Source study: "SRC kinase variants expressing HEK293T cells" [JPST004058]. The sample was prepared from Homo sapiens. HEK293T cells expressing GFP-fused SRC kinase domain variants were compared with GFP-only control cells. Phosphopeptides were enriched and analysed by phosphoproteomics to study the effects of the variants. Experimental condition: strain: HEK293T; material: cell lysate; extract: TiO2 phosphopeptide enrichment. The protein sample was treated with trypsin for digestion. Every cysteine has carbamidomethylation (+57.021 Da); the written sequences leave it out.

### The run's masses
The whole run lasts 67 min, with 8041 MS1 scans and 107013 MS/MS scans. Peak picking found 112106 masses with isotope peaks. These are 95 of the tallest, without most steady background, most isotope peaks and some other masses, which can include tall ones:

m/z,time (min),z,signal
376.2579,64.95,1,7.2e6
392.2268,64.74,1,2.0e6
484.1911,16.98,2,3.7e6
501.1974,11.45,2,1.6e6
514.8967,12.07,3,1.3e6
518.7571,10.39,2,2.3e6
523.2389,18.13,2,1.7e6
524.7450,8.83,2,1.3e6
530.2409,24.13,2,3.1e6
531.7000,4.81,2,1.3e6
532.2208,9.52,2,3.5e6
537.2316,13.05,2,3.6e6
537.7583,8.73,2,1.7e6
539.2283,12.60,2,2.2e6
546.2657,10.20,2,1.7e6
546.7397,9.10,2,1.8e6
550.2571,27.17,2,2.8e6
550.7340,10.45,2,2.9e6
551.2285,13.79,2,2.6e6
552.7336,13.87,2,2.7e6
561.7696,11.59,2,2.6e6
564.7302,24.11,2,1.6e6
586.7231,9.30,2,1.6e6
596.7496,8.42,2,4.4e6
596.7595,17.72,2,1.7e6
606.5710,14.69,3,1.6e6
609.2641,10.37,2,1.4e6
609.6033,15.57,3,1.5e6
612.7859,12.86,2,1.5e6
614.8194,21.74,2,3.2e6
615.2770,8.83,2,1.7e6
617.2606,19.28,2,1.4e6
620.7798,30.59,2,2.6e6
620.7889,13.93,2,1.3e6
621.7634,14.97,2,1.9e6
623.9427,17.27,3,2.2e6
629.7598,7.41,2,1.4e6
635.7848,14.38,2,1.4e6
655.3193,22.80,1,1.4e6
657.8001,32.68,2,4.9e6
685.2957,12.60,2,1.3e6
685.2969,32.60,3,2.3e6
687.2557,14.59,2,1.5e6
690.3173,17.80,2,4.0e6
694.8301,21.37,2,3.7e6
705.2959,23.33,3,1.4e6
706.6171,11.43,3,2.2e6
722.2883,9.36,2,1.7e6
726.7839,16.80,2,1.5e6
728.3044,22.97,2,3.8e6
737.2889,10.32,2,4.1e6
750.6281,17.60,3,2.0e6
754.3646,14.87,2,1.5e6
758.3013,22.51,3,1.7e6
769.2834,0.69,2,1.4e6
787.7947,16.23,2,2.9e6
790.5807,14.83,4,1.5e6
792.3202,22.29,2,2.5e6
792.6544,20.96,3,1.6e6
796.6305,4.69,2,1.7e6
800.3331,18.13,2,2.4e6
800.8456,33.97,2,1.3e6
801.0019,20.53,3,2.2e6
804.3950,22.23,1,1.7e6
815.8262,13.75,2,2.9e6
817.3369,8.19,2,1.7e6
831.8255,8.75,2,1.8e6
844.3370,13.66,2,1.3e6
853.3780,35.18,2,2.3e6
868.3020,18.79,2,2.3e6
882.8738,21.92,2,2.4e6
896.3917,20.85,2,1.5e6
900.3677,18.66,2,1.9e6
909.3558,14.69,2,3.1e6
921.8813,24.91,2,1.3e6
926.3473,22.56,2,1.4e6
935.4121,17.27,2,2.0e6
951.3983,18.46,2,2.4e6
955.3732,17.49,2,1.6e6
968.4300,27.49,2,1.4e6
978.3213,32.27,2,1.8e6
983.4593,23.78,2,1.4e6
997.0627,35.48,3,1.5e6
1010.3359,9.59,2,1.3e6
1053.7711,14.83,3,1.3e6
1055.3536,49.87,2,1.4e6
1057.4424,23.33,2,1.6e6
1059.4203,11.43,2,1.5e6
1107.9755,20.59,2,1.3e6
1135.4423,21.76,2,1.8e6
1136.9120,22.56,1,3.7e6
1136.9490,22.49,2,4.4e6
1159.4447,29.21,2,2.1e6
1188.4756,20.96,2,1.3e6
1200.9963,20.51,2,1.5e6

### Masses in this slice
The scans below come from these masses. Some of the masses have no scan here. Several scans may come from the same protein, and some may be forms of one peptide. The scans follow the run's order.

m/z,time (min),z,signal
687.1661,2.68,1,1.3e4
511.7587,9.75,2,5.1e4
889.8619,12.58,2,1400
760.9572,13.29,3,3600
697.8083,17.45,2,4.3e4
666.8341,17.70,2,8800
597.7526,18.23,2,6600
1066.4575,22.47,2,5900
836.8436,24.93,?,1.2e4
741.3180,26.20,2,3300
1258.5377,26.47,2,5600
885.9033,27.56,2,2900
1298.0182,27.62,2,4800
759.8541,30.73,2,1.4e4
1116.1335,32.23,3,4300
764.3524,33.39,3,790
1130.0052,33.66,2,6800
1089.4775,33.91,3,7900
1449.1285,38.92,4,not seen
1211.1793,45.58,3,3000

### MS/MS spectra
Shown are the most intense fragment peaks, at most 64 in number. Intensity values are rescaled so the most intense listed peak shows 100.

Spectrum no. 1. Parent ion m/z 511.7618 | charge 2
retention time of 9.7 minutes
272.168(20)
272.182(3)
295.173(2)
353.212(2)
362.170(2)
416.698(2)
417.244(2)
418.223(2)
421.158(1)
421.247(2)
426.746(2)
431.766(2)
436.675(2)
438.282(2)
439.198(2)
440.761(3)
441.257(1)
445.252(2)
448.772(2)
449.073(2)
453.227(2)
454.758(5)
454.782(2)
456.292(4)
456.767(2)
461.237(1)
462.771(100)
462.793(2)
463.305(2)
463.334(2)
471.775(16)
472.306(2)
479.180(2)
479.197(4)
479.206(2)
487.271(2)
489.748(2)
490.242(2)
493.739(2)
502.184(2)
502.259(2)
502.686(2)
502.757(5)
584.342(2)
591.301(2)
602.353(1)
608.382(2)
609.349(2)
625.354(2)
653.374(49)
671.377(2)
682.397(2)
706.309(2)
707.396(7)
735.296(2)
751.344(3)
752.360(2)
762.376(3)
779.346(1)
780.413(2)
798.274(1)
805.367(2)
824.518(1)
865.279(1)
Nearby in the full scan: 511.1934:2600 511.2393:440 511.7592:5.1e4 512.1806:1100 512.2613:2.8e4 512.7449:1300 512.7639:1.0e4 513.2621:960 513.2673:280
Shortlist:
1) TVVRQS[Phospho]PR	99%
Source protein: Histone-lysine N-methyltransferase 2A (KMT2A, Q03164)
Ion assignments: [(462.77, "precursor-H3PO4++"), (653.37, "b6-H3PO4+"), (272.17, "y2+"), (502.76, "precursor-H2O++"), (456.29, "b4+"), (751.34, "b6+"), (438.28, "b4-H2O+"), (362.17, "y5++"), (625.35, "y5-H3PO4+"), (706.31, "y5-NH3+"), (584.34, "b5+"), (805.37, "y6-NH3+"), (421.16, "y3-H2O+"), (461.24, "y7++")]

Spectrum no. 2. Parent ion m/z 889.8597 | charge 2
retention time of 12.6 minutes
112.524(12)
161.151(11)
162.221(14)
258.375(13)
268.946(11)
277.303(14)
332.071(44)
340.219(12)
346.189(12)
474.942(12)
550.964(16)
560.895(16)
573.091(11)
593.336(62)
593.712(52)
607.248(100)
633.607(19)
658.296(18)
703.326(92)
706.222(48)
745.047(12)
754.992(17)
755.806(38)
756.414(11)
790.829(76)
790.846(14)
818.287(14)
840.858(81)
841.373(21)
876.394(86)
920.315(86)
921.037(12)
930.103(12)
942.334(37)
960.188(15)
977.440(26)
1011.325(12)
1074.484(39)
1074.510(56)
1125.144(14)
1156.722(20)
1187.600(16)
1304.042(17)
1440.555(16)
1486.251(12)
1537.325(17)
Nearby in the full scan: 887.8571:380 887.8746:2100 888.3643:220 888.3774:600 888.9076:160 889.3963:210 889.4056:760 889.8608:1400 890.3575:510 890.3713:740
Shortlist:
1) [Gln->pyro-Glu]-QSAGPNS[Phospho]PTGGGGGGGSGGTR	45%
2) [Gln->pyro-Glu]-QS[Phospho]AGPNSPTGGGGGGGSGGTR	10%
Source protein: Zinc finger SWIM domain-containing protein 8 (ZSWIM8, A7E2V4), if the peptide is right
Ion assignments, assuming the first: [(607.25, "b7-H3PO4+"), (876.39, "y12+"), (840.86, "precursor-H3PO4++"), (790.83, "y19++"), (1074.48, "y14+"), (942.33, "b10-H2O+"), (977.44, "y13+")]

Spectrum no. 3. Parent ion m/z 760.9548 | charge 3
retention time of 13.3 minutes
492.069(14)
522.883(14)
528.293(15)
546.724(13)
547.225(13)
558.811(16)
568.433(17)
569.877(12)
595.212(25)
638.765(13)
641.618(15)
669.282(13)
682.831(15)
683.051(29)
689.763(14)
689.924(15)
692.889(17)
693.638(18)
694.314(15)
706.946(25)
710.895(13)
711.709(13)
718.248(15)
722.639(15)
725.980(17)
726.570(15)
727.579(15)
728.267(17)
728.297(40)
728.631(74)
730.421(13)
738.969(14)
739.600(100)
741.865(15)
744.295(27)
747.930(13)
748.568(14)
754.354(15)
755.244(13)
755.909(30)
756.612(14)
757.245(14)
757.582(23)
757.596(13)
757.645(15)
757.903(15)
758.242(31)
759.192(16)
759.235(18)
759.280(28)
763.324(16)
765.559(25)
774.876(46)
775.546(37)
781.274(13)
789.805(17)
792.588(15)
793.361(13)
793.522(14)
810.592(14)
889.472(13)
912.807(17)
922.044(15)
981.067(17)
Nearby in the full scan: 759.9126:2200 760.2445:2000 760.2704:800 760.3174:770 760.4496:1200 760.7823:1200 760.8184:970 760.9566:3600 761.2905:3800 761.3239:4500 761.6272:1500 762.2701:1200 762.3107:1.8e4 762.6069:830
Shortlist:
1) TSGGDHAPDS[Phospho]PSGENS[Phospho]PAPQGR	40%
2) TS[Phospho]GGDHAPDSPSGENS[Phospho]PAPQGR	10%
3) T[Phospho]SGGDHAPDSPSGENS[Phospho]PAPQGR	5%
Source protein: Structure-specific endonuclease subunit MUS81 (MUS81, Q96NY9), if the peptide is right
Ion assignments, assuming the first: [(728.63, "precursor-H3PO4+++ isotope"), (728.30, "precursor-H3PO4+++"), (595.21, "b12++"), (912.81, "b18++"), (528.29, "y5+"), (547.23, "y10++ isotope"), (546.72, "y10++"), (638.77, "y12++")]

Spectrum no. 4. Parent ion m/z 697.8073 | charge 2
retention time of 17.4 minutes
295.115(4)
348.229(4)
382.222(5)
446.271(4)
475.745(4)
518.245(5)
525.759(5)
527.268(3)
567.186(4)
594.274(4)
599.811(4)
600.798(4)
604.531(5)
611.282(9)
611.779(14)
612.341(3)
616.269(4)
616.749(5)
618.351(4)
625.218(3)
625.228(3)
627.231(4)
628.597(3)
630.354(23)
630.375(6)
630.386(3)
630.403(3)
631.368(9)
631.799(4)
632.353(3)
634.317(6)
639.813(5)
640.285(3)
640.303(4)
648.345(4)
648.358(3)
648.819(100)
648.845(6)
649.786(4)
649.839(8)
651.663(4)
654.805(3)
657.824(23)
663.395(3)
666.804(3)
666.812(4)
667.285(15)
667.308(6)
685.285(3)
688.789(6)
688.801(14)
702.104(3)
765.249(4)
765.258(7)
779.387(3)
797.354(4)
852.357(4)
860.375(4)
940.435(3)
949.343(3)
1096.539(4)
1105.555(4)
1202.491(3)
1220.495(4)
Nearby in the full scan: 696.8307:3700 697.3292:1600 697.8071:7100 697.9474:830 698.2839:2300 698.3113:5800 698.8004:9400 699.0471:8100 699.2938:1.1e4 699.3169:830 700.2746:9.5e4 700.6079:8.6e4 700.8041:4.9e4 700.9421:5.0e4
Shortlist:
1) [Gln->pyro-Glu]-QGSGRES[Phospho]PSLASR	90%
Source protein: Ataxin-2-like protein (ATXN2L, Q8WWM7)
Ion assignments: [(648.82, "precursor-H3PO4++"), (630.35, "y6+"), (667.29, "b7-H3PO4+"), (688.80, "precursor-H2O++"), (765.26, "b7+"), (518.25, "b11-H3PO4++"), (1220.50, "b12+"), (797.35, "y7+"), (446.27, "y4+"), (949.34, "b9+"), (1202.49, "b12-H2O+"), (612.34, "y6-H2O+")]

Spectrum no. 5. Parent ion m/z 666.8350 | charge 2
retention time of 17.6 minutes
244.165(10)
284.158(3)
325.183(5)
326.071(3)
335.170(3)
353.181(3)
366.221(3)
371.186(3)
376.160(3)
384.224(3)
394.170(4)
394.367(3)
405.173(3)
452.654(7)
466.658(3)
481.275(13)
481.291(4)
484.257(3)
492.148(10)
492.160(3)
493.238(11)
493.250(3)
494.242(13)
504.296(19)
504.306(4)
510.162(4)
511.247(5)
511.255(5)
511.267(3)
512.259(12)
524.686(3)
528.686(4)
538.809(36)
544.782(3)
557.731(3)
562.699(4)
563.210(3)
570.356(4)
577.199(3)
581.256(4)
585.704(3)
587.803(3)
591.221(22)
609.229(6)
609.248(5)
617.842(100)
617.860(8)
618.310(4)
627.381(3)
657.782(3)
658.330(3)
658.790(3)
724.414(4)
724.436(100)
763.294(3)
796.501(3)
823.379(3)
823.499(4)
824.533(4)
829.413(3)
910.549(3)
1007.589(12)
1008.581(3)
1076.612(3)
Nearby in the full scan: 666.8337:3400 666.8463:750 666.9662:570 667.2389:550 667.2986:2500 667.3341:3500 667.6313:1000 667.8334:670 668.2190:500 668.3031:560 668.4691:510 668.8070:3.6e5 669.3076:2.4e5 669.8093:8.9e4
Shortlist:
1) SAS[Phospho]PSVPGPTKPK	98%
Source protein: Histone-lysine N-methyltransferase 2A (KMT2A, Q03164)
Ion assignments: [(617.84, "precursor-H3PO4++"), (724.44, "y7+"), (538.81, "y11-H3PO4++"), (591.22, "b6-H2O+"), (504.30, "y10++"), (481.28, "int PGPTK"), (1007.59, "y10+"), (244.17, "y2+"), (492.15, "b5-H2O+"), (609.23, "b6+"), (511.26, "b6-H3PO4+"), (510.16, "b5+"), (570.36, "y5+"), (823.50, "y8+"), (658.33, "precursor-NH3++"), (910.55, "y9+"), (284.16, "int PSV"), (587.80, "y11++"), (353.18, "int PGPT"), (1076.61, "y11-H3PO4+"), (326.07, "b3+"), (763.29, "b8+"), (544.78, "b12-H3PO4++"), (384.22, "int GPTK"), (627.38, "y6+")]

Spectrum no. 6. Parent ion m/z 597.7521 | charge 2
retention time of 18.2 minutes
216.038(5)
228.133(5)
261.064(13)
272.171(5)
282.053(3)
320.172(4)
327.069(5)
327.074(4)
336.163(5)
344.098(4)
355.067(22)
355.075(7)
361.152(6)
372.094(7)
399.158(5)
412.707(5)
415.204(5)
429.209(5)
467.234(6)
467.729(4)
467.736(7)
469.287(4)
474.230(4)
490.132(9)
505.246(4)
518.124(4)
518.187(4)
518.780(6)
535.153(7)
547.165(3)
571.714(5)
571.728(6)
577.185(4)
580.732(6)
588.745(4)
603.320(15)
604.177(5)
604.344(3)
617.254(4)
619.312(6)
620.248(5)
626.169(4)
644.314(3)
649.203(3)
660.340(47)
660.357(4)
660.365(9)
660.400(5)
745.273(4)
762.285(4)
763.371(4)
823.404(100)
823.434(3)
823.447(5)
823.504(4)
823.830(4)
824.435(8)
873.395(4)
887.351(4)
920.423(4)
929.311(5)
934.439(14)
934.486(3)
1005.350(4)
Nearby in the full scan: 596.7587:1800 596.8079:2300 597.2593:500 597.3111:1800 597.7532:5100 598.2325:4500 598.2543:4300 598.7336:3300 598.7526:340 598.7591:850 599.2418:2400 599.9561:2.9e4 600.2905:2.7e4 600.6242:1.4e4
Shortlist:
1) Y[Phospho]QYGGLNSGR	99%
Source protein: Serine/threonine-protein phosphatase PP1-beta catalytic subunit (PPP1CB, P62140)
Ion assignments: [(823.40, "y8+"), (660.34, "y7+"), (355.07, "b2-NH3+"), (603.32, "y6+"), (934.44, "y9-NH3+"), (372.09, "b2+"), (535.15, "b3+"), (467.23, "y9-H2O++"), (415.20, "y4-H2O+"), (228.13, "int LN"), (344.10, "a2+"), (588.75, "precursor-H2O++"), (762.29, "b6+"), (649.20, "b5+")]

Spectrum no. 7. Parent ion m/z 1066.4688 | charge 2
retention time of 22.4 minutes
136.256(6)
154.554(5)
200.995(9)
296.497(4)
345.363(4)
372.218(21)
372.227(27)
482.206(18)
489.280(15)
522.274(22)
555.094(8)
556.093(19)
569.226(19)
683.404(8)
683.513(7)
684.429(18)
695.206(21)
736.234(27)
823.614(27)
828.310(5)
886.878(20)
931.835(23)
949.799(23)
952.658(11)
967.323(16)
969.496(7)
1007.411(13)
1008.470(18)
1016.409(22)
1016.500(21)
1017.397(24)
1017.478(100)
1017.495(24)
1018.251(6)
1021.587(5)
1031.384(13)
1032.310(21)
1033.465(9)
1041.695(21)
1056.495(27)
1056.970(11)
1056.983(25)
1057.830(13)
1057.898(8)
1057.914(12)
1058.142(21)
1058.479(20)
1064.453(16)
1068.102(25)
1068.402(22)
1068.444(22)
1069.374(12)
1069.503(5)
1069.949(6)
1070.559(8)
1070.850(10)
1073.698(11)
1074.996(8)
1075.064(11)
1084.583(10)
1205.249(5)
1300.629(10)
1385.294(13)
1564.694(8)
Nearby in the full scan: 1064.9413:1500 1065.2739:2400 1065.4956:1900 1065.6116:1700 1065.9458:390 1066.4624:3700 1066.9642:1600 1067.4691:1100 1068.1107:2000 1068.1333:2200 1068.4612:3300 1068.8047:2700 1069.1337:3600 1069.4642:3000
Shortlist:
1) KVSS[Phospho]SS[Phospho]PQSGCPSPTIPAGK	20%
2) KVS[Phospho]SSS[Phospho]PQSGCPSPTIPAGK	20%
3) KVSSS[Phospho]S[Phospho]PQSGCPSPTIPAGK	15%
4) KVSS[Phospho]S[Phospho]SPQSGCPSPTIPAGK	5%
Source protein: Putative Polycomb group protein ASXL2 (ASXL2, Q76L83), if the peptide is right
Ion assignments, assuming the first: [(1017.48, "precursor-H3PO4++"), (372.23, "y4+"), (736.23, "b6+"), (569.23, "b5+"), (482.21, "b4+"), (1007.41, "b10-H3PO4+"), (683.40, "y7+")]

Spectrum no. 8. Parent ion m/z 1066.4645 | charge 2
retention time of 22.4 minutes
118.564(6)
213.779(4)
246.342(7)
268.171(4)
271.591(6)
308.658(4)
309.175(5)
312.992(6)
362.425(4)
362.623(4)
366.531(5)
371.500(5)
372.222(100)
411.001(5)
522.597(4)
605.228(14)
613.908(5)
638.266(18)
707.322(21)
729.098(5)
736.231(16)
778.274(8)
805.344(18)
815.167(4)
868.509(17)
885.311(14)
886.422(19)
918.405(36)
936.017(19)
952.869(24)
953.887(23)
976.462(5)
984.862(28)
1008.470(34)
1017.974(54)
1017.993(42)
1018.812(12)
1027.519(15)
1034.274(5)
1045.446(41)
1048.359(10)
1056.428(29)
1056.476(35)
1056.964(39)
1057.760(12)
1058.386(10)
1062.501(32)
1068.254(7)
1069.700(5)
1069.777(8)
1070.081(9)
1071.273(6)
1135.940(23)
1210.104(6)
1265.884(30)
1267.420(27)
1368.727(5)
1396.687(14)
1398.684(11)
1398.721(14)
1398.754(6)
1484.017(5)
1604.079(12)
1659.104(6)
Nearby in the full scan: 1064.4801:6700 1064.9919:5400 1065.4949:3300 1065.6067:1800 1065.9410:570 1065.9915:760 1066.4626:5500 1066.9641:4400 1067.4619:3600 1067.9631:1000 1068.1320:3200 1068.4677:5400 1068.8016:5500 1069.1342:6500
Shortlist:
1) KVSS[Phospho]SS[Phospho]PQSGCPSPTIPAGK	30%
2) KVS[Phospho]SSS[Phospho]PQSGCPSPTIPAGK	15%
3) KVSSS[Phospho]S[Phospho]PQSGCPSPTIPAGK	15%
4) KVSS[Phospho]S[Phospho]SPQSGCPSPTIPAGK	10%
Source protein: Putative Polycomb group protein ASXL2 (ASXL2, Q76L83), if the peptide is right
Ion assignments, assuming the first: [(372.22, "y4+"), (952.87, "y18++"), (638.27, "b6-H3PO4+"), (736.23, "b6+"), (1027.52, "y10+"), (1396.69, "y14+"), (1048.36, "b9+")]

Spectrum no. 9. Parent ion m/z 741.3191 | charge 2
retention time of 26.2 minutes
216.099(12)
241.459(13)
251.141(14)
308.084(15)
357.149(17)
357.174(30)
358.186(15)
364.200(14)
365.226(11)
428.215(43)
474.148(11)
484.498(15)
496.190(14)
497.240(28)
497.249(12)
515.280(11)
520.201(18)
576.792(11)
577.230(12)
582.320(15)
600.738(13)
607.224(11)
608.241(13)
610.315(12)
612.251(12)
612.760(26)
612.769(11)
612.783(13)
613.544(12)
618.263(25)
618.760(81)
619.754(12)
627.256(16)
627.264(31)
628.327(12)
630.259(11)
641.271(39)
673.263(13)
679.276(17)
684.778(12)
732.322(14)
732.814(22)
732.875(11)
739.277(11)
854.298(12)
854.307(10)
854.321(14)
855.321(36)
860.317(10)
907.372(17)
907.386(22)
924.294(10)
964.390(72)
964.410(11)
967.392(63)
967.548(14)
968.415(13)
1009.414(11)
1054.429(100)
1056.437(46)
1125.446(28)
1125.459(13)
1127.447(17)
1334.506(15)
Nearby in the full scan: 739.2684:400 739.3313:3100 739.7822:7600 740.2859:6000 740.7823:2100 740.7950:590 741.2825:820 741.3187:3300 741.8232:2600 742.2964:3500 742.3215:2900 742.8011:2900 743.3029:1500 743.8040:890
Shortlist:
1) IDQASLDY[Phospho]SYAR	80%
2) IDQASLDYSY[Phospho]AR	15%
Source protein: RAB6-interacting golgin (GORAB, Q5T7V8)
Ion assignments, assuming the first: [(1054.43, "y8+"), (967.39, "y7+"), (428.22, "b4+"), (627.26, "y10++"), (357.17, "b3+"), (497.24, "b5-H2O+"), (618.26, "y10-H2O++"), (732.81, "precursor-NH3++"), (732.32, "precursor-H2O++"), (1125.46, "y9+"), (628.33, "b6+"), (610.32, "b6-H2O+"), (684.78, "y11++"), (739.28, "y5+"), (854.31, "y6+")]

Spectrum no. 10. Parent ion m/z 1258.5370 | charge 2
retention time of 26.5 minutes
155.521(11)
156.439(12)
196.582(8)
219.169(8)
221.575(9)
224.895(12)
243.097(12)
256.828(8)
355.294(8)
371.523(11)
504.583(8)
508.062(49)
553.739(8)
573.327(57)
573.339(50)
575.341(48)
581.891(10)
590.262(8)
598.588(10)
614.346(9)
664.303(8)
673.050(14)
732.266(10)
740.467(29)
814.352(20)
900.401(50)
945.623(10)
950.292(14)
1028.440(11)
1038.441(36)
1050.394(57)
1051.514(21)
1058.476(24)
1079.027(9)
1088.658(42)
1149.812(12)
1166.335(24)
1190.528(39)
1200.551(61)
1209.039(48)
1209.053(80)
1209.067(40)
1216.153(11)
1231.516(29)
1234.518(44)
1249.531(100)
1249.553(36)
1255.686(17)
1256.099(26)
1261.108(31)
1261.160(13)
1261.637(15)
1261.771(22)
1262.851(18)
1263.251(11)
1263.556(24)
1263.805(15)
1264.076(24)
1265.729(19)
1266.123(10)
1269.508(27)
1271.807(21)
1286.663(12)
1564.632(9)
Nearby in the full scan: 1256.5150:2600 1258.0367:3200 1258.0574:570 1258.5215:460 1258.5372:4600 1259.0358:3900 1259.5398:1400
Shortlist: unidentified

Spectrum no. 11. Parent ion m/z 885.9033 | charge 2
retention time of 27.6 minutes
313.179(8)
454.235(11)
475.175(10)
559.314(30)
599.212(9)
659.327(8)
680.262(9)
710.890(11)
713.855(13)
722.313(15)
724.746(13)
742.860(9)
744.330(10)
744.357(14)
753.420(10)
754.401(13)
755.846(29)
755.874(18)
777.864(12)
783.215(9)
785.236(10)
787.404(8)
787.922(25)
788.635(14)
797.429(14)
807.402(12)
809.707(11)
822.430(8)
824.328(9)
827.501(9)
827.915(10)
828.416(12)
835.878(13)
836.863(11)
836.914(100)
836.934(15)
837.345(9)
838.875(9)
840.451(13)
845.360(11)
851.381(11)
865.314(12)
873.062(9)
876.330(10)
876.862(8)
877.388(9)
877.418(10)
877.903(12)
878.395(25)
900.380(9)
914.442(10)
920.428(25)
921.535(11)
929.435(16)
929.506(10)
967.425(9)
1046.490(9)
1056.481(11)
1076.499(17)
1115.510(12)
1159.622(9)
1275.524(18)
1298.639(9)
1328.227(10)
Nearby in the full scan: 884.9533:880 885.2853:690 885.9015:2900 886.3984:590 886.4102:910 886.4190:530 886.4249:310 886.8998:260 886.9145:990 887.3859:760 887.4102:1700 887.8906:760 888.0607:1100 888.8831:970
Shortlist:
1) YPRPAS[Phospho]VPPS[Phospho]PSLSR	45%
2) Y[Phospho]PRPASVPPS[Phospho]PSLSR	10%
Source protein: Glycogen [starch] synthase, muscle (GYS1, P13807), if the peptide is right
Ion assignments, assuming the first: [(836.91, "precursor-H3PO4++"), (559.31, "y5+"), (755.85, "y13++"), (920.43, "y8+"), (851.38, "b7+"), (877.39, "precursor-NH3++")]

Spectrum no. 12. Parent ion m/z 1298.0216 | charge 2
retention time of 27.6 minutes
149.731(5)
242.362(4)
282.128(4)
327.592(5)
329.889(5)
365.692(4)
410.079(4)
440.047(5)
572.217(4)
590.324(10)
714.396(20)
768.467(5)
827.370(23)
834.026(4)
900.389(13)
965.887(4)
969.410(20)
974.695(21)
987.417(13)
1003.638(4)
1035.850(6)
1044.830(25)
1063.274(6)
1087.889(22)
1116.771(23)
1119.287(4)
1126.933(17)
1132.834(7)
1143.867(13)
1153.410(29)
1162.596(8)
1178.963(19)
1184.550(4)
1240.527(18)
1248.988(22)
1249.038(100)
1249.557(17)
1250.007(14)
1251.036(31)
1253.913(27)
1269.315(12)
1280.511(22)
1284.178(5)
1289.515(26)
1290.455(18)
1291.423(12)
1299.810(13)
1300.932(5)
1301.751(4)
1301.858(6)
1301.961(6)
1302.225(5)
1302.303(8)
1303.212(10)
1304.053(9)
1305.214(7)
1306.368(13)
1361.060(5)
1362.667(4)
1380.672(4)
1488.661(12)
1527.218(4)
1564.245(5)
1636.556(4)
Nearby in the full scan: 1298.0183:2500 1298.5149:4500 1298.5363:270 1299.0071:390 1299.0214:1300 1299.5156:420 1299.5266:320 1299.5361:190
Shortlist: no peptide assigned

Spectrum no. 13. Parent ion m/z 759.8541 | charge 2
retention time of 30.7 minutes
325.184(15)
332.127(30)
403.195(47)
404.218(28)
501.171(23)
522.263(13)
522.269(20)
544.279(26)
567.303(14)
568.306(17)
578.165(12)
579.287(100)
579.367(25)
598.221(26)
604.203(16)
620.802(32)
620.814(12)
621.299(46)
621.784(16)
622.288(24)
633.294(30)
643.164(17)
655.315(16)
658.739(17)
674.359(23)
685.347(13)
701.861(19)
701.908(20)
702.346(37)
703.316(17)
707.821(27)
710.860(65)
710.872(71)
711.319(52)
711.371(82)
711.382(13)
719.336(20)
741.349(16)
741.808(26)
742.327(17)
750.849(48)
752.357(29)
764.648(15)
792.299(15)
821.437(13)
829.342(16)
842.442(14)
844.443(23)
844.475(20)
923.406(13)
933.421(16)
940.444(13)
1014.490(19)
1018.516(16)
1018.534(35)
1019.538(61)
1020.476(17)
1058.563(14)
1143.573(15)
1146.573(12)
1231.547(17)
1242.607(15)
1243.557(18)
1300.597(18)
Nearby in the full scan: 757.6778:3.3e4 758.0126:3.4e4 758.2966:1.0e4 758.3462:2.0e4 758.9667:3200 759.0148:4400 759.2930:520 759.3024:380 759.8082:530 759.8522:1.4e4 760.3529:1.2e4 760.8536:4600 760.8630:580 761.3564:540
Shortlist:
1) LYGS[Phospho]PTQIGPSYR	99%
Source protein: Putative Polycomb group protein ASXL2 (ASXL2, Q76L83)
Ion assignments: [(579.29, "y5+"), (710.86, "precursor-H3PO4++"), (750.85, "precursor-H2O++"), (403.20, "b4-H3PO4+"), (1018.53, "y9+"), (544.28, "y10-H3PO4++"), (598.22, "b5+"), (622.29, "y11++ isotope"), (674.36, "y6-H2O+"), (501.17, "b4+"), (522.27, "y4+"), (703.32, "y12++"), (621.78, "y11++"), (842.44, "b8-H3PO4+"), (923.41, "b8-NH3+")]

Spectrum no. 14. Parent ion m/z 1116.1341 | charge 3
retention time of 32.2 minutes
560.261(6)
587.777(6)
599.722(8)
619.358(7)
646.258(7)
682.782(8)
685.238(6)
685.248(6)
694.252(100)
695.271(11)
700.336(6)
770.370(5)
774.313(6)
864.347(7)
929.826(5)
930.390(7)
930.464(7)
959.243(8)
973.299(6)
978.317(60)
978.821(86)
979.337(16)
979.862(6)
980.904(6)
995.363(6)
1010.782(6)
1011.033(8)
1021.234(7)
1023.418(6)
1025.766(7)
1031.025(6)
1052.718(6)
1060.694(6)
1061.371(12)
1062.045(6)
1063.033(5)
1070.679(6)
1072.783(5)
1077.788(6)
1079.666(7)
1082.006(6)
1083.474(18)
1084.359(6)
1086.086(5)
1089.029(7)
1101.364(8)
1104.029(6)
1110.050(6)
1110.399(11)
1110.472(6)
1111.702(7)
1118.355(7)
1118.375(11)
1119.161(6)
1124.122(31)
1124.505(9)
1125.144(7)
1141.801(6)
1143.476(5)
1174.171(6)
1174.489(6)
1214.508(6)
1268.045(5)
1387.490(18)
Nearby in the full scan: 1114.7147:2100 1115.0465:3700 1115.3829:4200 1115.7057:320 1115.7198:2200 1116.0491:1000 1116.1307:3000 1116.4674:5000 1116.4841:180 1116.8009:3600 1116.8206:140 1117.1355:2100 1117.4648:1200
Shortlist: no confident match

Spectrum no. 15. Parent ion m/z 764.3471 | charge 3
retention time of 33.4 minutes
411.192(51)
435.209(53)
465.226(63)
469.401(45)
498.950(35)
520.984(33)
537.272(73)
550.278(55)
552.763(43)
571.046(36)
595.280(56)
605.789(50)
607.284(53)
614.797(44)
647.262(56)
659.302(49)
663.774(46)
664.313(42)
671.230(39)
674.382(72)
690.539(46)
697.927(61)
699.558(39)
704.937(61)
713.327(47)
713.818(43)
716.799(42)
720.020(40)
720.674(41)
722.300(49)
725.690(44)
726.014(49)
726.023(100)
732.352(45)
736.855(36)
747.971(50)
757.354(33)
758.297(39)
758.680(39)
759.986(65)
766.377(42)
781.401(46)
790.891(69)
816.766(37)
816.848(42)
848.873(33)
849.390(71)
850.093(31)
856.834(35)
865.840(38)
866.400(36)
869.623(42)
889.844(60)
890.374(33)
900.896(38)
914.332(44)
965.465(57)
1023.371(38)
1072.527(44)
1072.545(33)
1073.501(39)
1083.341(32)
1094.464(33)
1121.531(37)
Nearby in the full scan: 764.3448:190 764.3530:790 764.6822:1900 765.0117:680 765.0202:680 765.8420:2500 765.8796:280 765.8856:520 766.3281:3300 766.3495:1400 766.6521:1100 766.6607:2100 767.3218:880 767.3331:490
Shortlist:
1) TEHQVPSSVSS[Phospho]PDDAMVSPLK	30%
2) TEHQVPSSVS[Phospho]SPDDAMVSPLK	10%
Source protein: Cordon-bleu protein-like 1 (COBLL1, Q53SF7), if the peptide is right
Ion assignments, assuming the first: [(674.38, "y6+"), (849.39, "b8-NH3+"), (965.47, "b9+"), (595.28, "b5+"), (713.33, "y13++"), (663.77, "y12++"), (614.80, "y12-H3PO4++"), (1072.53, "y10+"), (758.68, "precursor-NH3+++"), (865.84, "b16-H2O++"), (1121.53, "b11-H3PO4+"), (866.40, "b8+"), (848.87, "y16++")]

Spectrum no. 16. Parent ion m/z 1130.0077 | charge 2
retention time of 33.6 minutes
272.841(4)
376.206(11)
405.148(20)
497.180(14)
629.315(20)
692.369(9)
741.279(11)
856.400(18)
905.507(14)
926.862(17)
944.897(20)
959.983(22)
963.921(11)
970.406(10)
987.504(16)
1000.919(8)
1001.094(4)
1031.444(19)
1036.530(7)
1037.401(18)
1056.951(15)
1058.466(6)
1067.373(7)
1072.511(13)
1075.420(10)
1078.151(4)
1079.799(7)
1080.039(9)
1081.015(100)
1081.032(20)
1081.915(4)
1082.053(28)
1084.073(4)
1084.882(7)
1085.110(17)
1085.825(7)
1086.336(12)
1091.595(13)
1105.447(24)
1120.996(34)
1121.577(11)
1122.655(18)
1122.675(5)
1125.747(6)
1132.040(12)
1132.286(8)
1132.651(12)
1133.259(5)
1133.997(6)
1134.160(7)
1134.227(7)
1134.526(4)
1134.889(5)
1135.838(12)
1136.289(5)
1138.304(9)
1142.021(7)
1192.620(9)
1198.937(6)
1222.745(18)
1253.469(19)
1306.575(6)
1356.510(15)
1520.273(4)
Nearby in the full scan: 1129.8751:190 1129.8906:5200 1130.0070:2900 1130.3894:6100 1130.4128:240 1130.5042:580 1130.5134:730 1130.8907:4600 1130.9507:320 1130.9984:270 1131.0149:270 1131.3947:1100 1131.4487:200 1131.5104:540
Shortlist:
1) S[Phospho]SSHDSGTDITSVTLGDTTAVK	45%
Source protein: Histone-lysine N-methyltransferase 2A (KMT2A, Q03164), if the peptide is right
Ion assignments: [(1081.02, "precursor-H3PO4++"), (1121.00, "precursor-H2O++"), (1056.95, "b21++"), (905.51, "y9+"), (1091.60, "y11+"), (741.28, "b8-H3PO4+"), (1192.62, "y12+"), (1067.37, "b10+")]

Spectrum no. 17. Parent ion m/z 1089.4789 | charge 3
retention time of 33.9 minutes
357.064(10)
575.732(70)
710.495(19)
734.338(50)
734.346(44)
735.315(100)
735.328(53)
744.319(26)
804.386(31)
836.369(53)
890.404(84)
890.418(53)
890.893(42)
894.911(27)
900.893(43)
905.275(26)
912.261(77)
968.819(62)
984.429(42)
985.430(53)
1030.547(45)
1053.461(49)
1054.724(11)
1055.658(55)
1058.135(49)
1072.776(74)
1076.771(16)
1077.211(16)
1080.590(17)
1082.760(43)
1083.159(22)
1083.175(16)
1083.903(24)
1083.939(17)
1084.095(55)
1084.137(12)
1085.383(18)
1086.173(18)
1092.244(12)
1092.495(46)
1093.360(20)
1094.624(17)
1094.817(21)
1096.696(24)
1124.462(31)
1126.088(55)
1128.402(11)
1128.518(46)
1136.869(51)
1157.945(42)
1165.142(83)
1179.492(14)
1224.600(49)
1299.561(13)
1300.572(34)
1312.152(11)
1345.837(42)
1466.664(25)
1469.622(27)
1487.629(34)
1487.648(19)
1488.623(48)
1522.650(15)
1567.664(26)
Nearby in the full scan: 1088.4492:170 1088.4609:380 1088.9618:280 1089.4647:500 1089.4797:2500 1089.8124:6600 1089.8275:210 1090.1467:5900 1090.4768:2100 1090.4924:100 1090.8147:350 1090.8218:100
Shortlist: not identified

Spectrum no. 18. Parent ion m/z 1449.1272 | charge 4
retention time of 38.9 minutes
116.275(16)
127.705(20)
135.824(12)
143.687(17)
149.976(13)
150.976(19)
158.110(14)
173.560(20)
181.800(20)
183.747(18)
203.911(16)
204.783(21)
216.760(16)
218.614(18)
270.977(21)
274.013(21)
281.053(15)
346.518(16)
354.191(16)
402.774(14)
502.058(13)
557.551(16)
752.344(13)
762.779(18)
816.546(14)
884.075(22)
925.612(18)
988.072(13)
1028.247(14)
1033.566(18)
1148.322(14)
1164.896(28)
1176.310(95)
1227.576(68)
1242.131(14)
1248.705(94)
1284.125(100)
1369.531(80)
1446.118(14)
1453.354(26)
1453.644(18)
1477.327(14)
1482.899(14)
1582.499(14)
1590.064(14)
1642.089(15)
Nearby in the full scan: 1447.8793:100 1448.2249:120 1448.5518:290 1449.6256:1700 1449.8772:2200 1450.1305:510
Shortlist: no confident match

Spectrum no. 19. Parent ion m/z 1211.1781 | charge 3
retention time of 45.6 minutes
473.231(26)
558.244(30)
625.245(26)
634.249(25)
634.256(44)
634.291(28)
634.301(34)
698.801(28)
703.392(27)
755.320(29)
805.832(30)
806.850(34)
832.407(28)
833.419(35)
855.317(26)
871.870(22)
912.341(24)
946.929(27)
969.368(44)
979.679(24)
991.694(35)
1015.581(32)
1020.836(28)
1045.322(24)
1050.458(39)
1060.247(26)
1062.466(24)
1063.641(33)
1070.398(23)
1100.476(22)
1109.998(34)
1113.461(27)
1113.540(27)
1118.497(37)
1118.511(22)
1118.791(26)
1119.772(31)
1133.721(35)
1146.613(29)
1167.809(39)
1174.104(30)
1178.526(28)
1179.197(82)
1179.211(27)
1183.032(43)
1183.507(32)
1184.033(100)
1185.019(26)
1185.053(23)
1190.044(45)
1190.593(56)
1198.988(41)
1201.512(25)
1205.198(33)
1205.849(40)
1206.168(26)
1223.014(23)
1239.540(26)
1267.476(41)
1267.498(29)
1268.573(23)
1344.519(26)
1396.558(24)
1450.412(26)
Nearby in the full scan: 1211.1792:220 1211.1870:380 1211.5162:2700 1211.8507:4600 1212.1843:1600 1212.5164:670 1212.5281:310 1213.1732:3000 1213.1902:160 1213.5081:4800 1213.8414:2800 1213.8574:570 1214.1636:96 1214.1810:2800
Shortlist:
1) LIPLDEECSMDETPYVETLEPGGSGGS[Phospho]PDGAGGSK	50%
2) LIPLDEECSMDETPYVETLEPGGSGGSPDGAGGS[Phospho]K	5%
Source protein: Serine/threonine-protein phosphatase 1 regulatory subunit 10 (PPP1R10, Q96QC0), if the peptide is right
Ion assignments, assuming the first: [(969.37, "y11+"), (1205.20, "precursor-H2O+++"), (805.83, "y18++"), (1267.50, "y15+"), (755.32, "y17++"), (1178.53, "precursor-H3PO4+++"), (625.25, "y15-H2O++"), (855.32, "y9+"), (634.25, "y15++"), (912.34, "y10+"), (1396.56, "y16+"), (1100.48, "y23++")]

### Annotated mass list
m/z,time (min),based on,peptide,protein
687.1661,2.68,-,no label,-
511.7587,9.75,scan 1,TVVRQS[Phospho]PR,KMT2A
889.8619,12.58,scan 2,[Gln->pyro-Glu]-QSAGPNS[Phospho]PTGGGGGGGSGGTR (only a guess),"ZSWIM8, if the peptide is right"
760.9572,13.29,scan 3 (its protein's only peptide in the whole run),TSGGDHAPDS[Phospho]PSGENS[Phospho]PAPQGR (only a guess),"MUS81, if the peptide is right (rests on one peptide)"
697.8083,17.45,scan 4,[Gln->pyro-Glu]-QGSGRES[Phospho]PSLASR,ATXN2L
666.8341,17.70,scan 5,SAS[Phospho]PSVPGPTKPK,KMT2A
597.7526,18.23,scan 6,Y[Phospho]QYGGLNSGR,PPP1CB
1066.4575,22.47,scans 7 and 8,KVSS[Phospho]SS[Phospho]PQSGCPSPTIPAGK (only a guess),"ASXL2, if the peptide is right"
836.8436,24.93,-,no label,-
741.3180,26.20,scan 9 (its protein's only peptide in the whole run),IDQASLDY[Phospho]SYAR (site uncertain),GORAB (rests on one peptide)
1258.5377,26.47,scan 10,no label,-
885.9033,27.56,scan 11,YPRPAS[Phospho]VPPS[Phospho]PSLSR (only a guess),"GYS1, if the peptide is right"
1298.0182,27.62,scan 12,no label,-
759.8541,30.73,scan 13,LYGS[Phospho]PTQIGPSYR,ASXL2
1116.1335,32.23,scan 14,no label,-
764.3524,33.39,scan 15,TEHQVPSSVSS[Phospho]PDDAMVSPLK (only a guess),"COBLL1, if the peptide is right"
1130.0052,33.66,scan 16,S[Phospho]SSHDSGTDITSVTLGDTTAVK (only a guess),"KMT2A, if the peptide is right"
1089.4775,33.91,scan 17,no label,-
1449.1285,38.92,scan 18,no label,-
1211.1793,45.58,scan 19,LIPLDEECSMDETPYVETLEPGGSGGS[Phospho]PDGAGGSK (uncertain),"PPP1R10, if the peptide is right"

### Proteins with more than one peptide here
- Scans 1 and 5: 2 peptides of Histone-lysine N-methyltransferase 2A (KMT2A, Q03164). These scans cover residues 346-353 and 3525-3537 of its 3969 residues. Scan 16 may belong here too.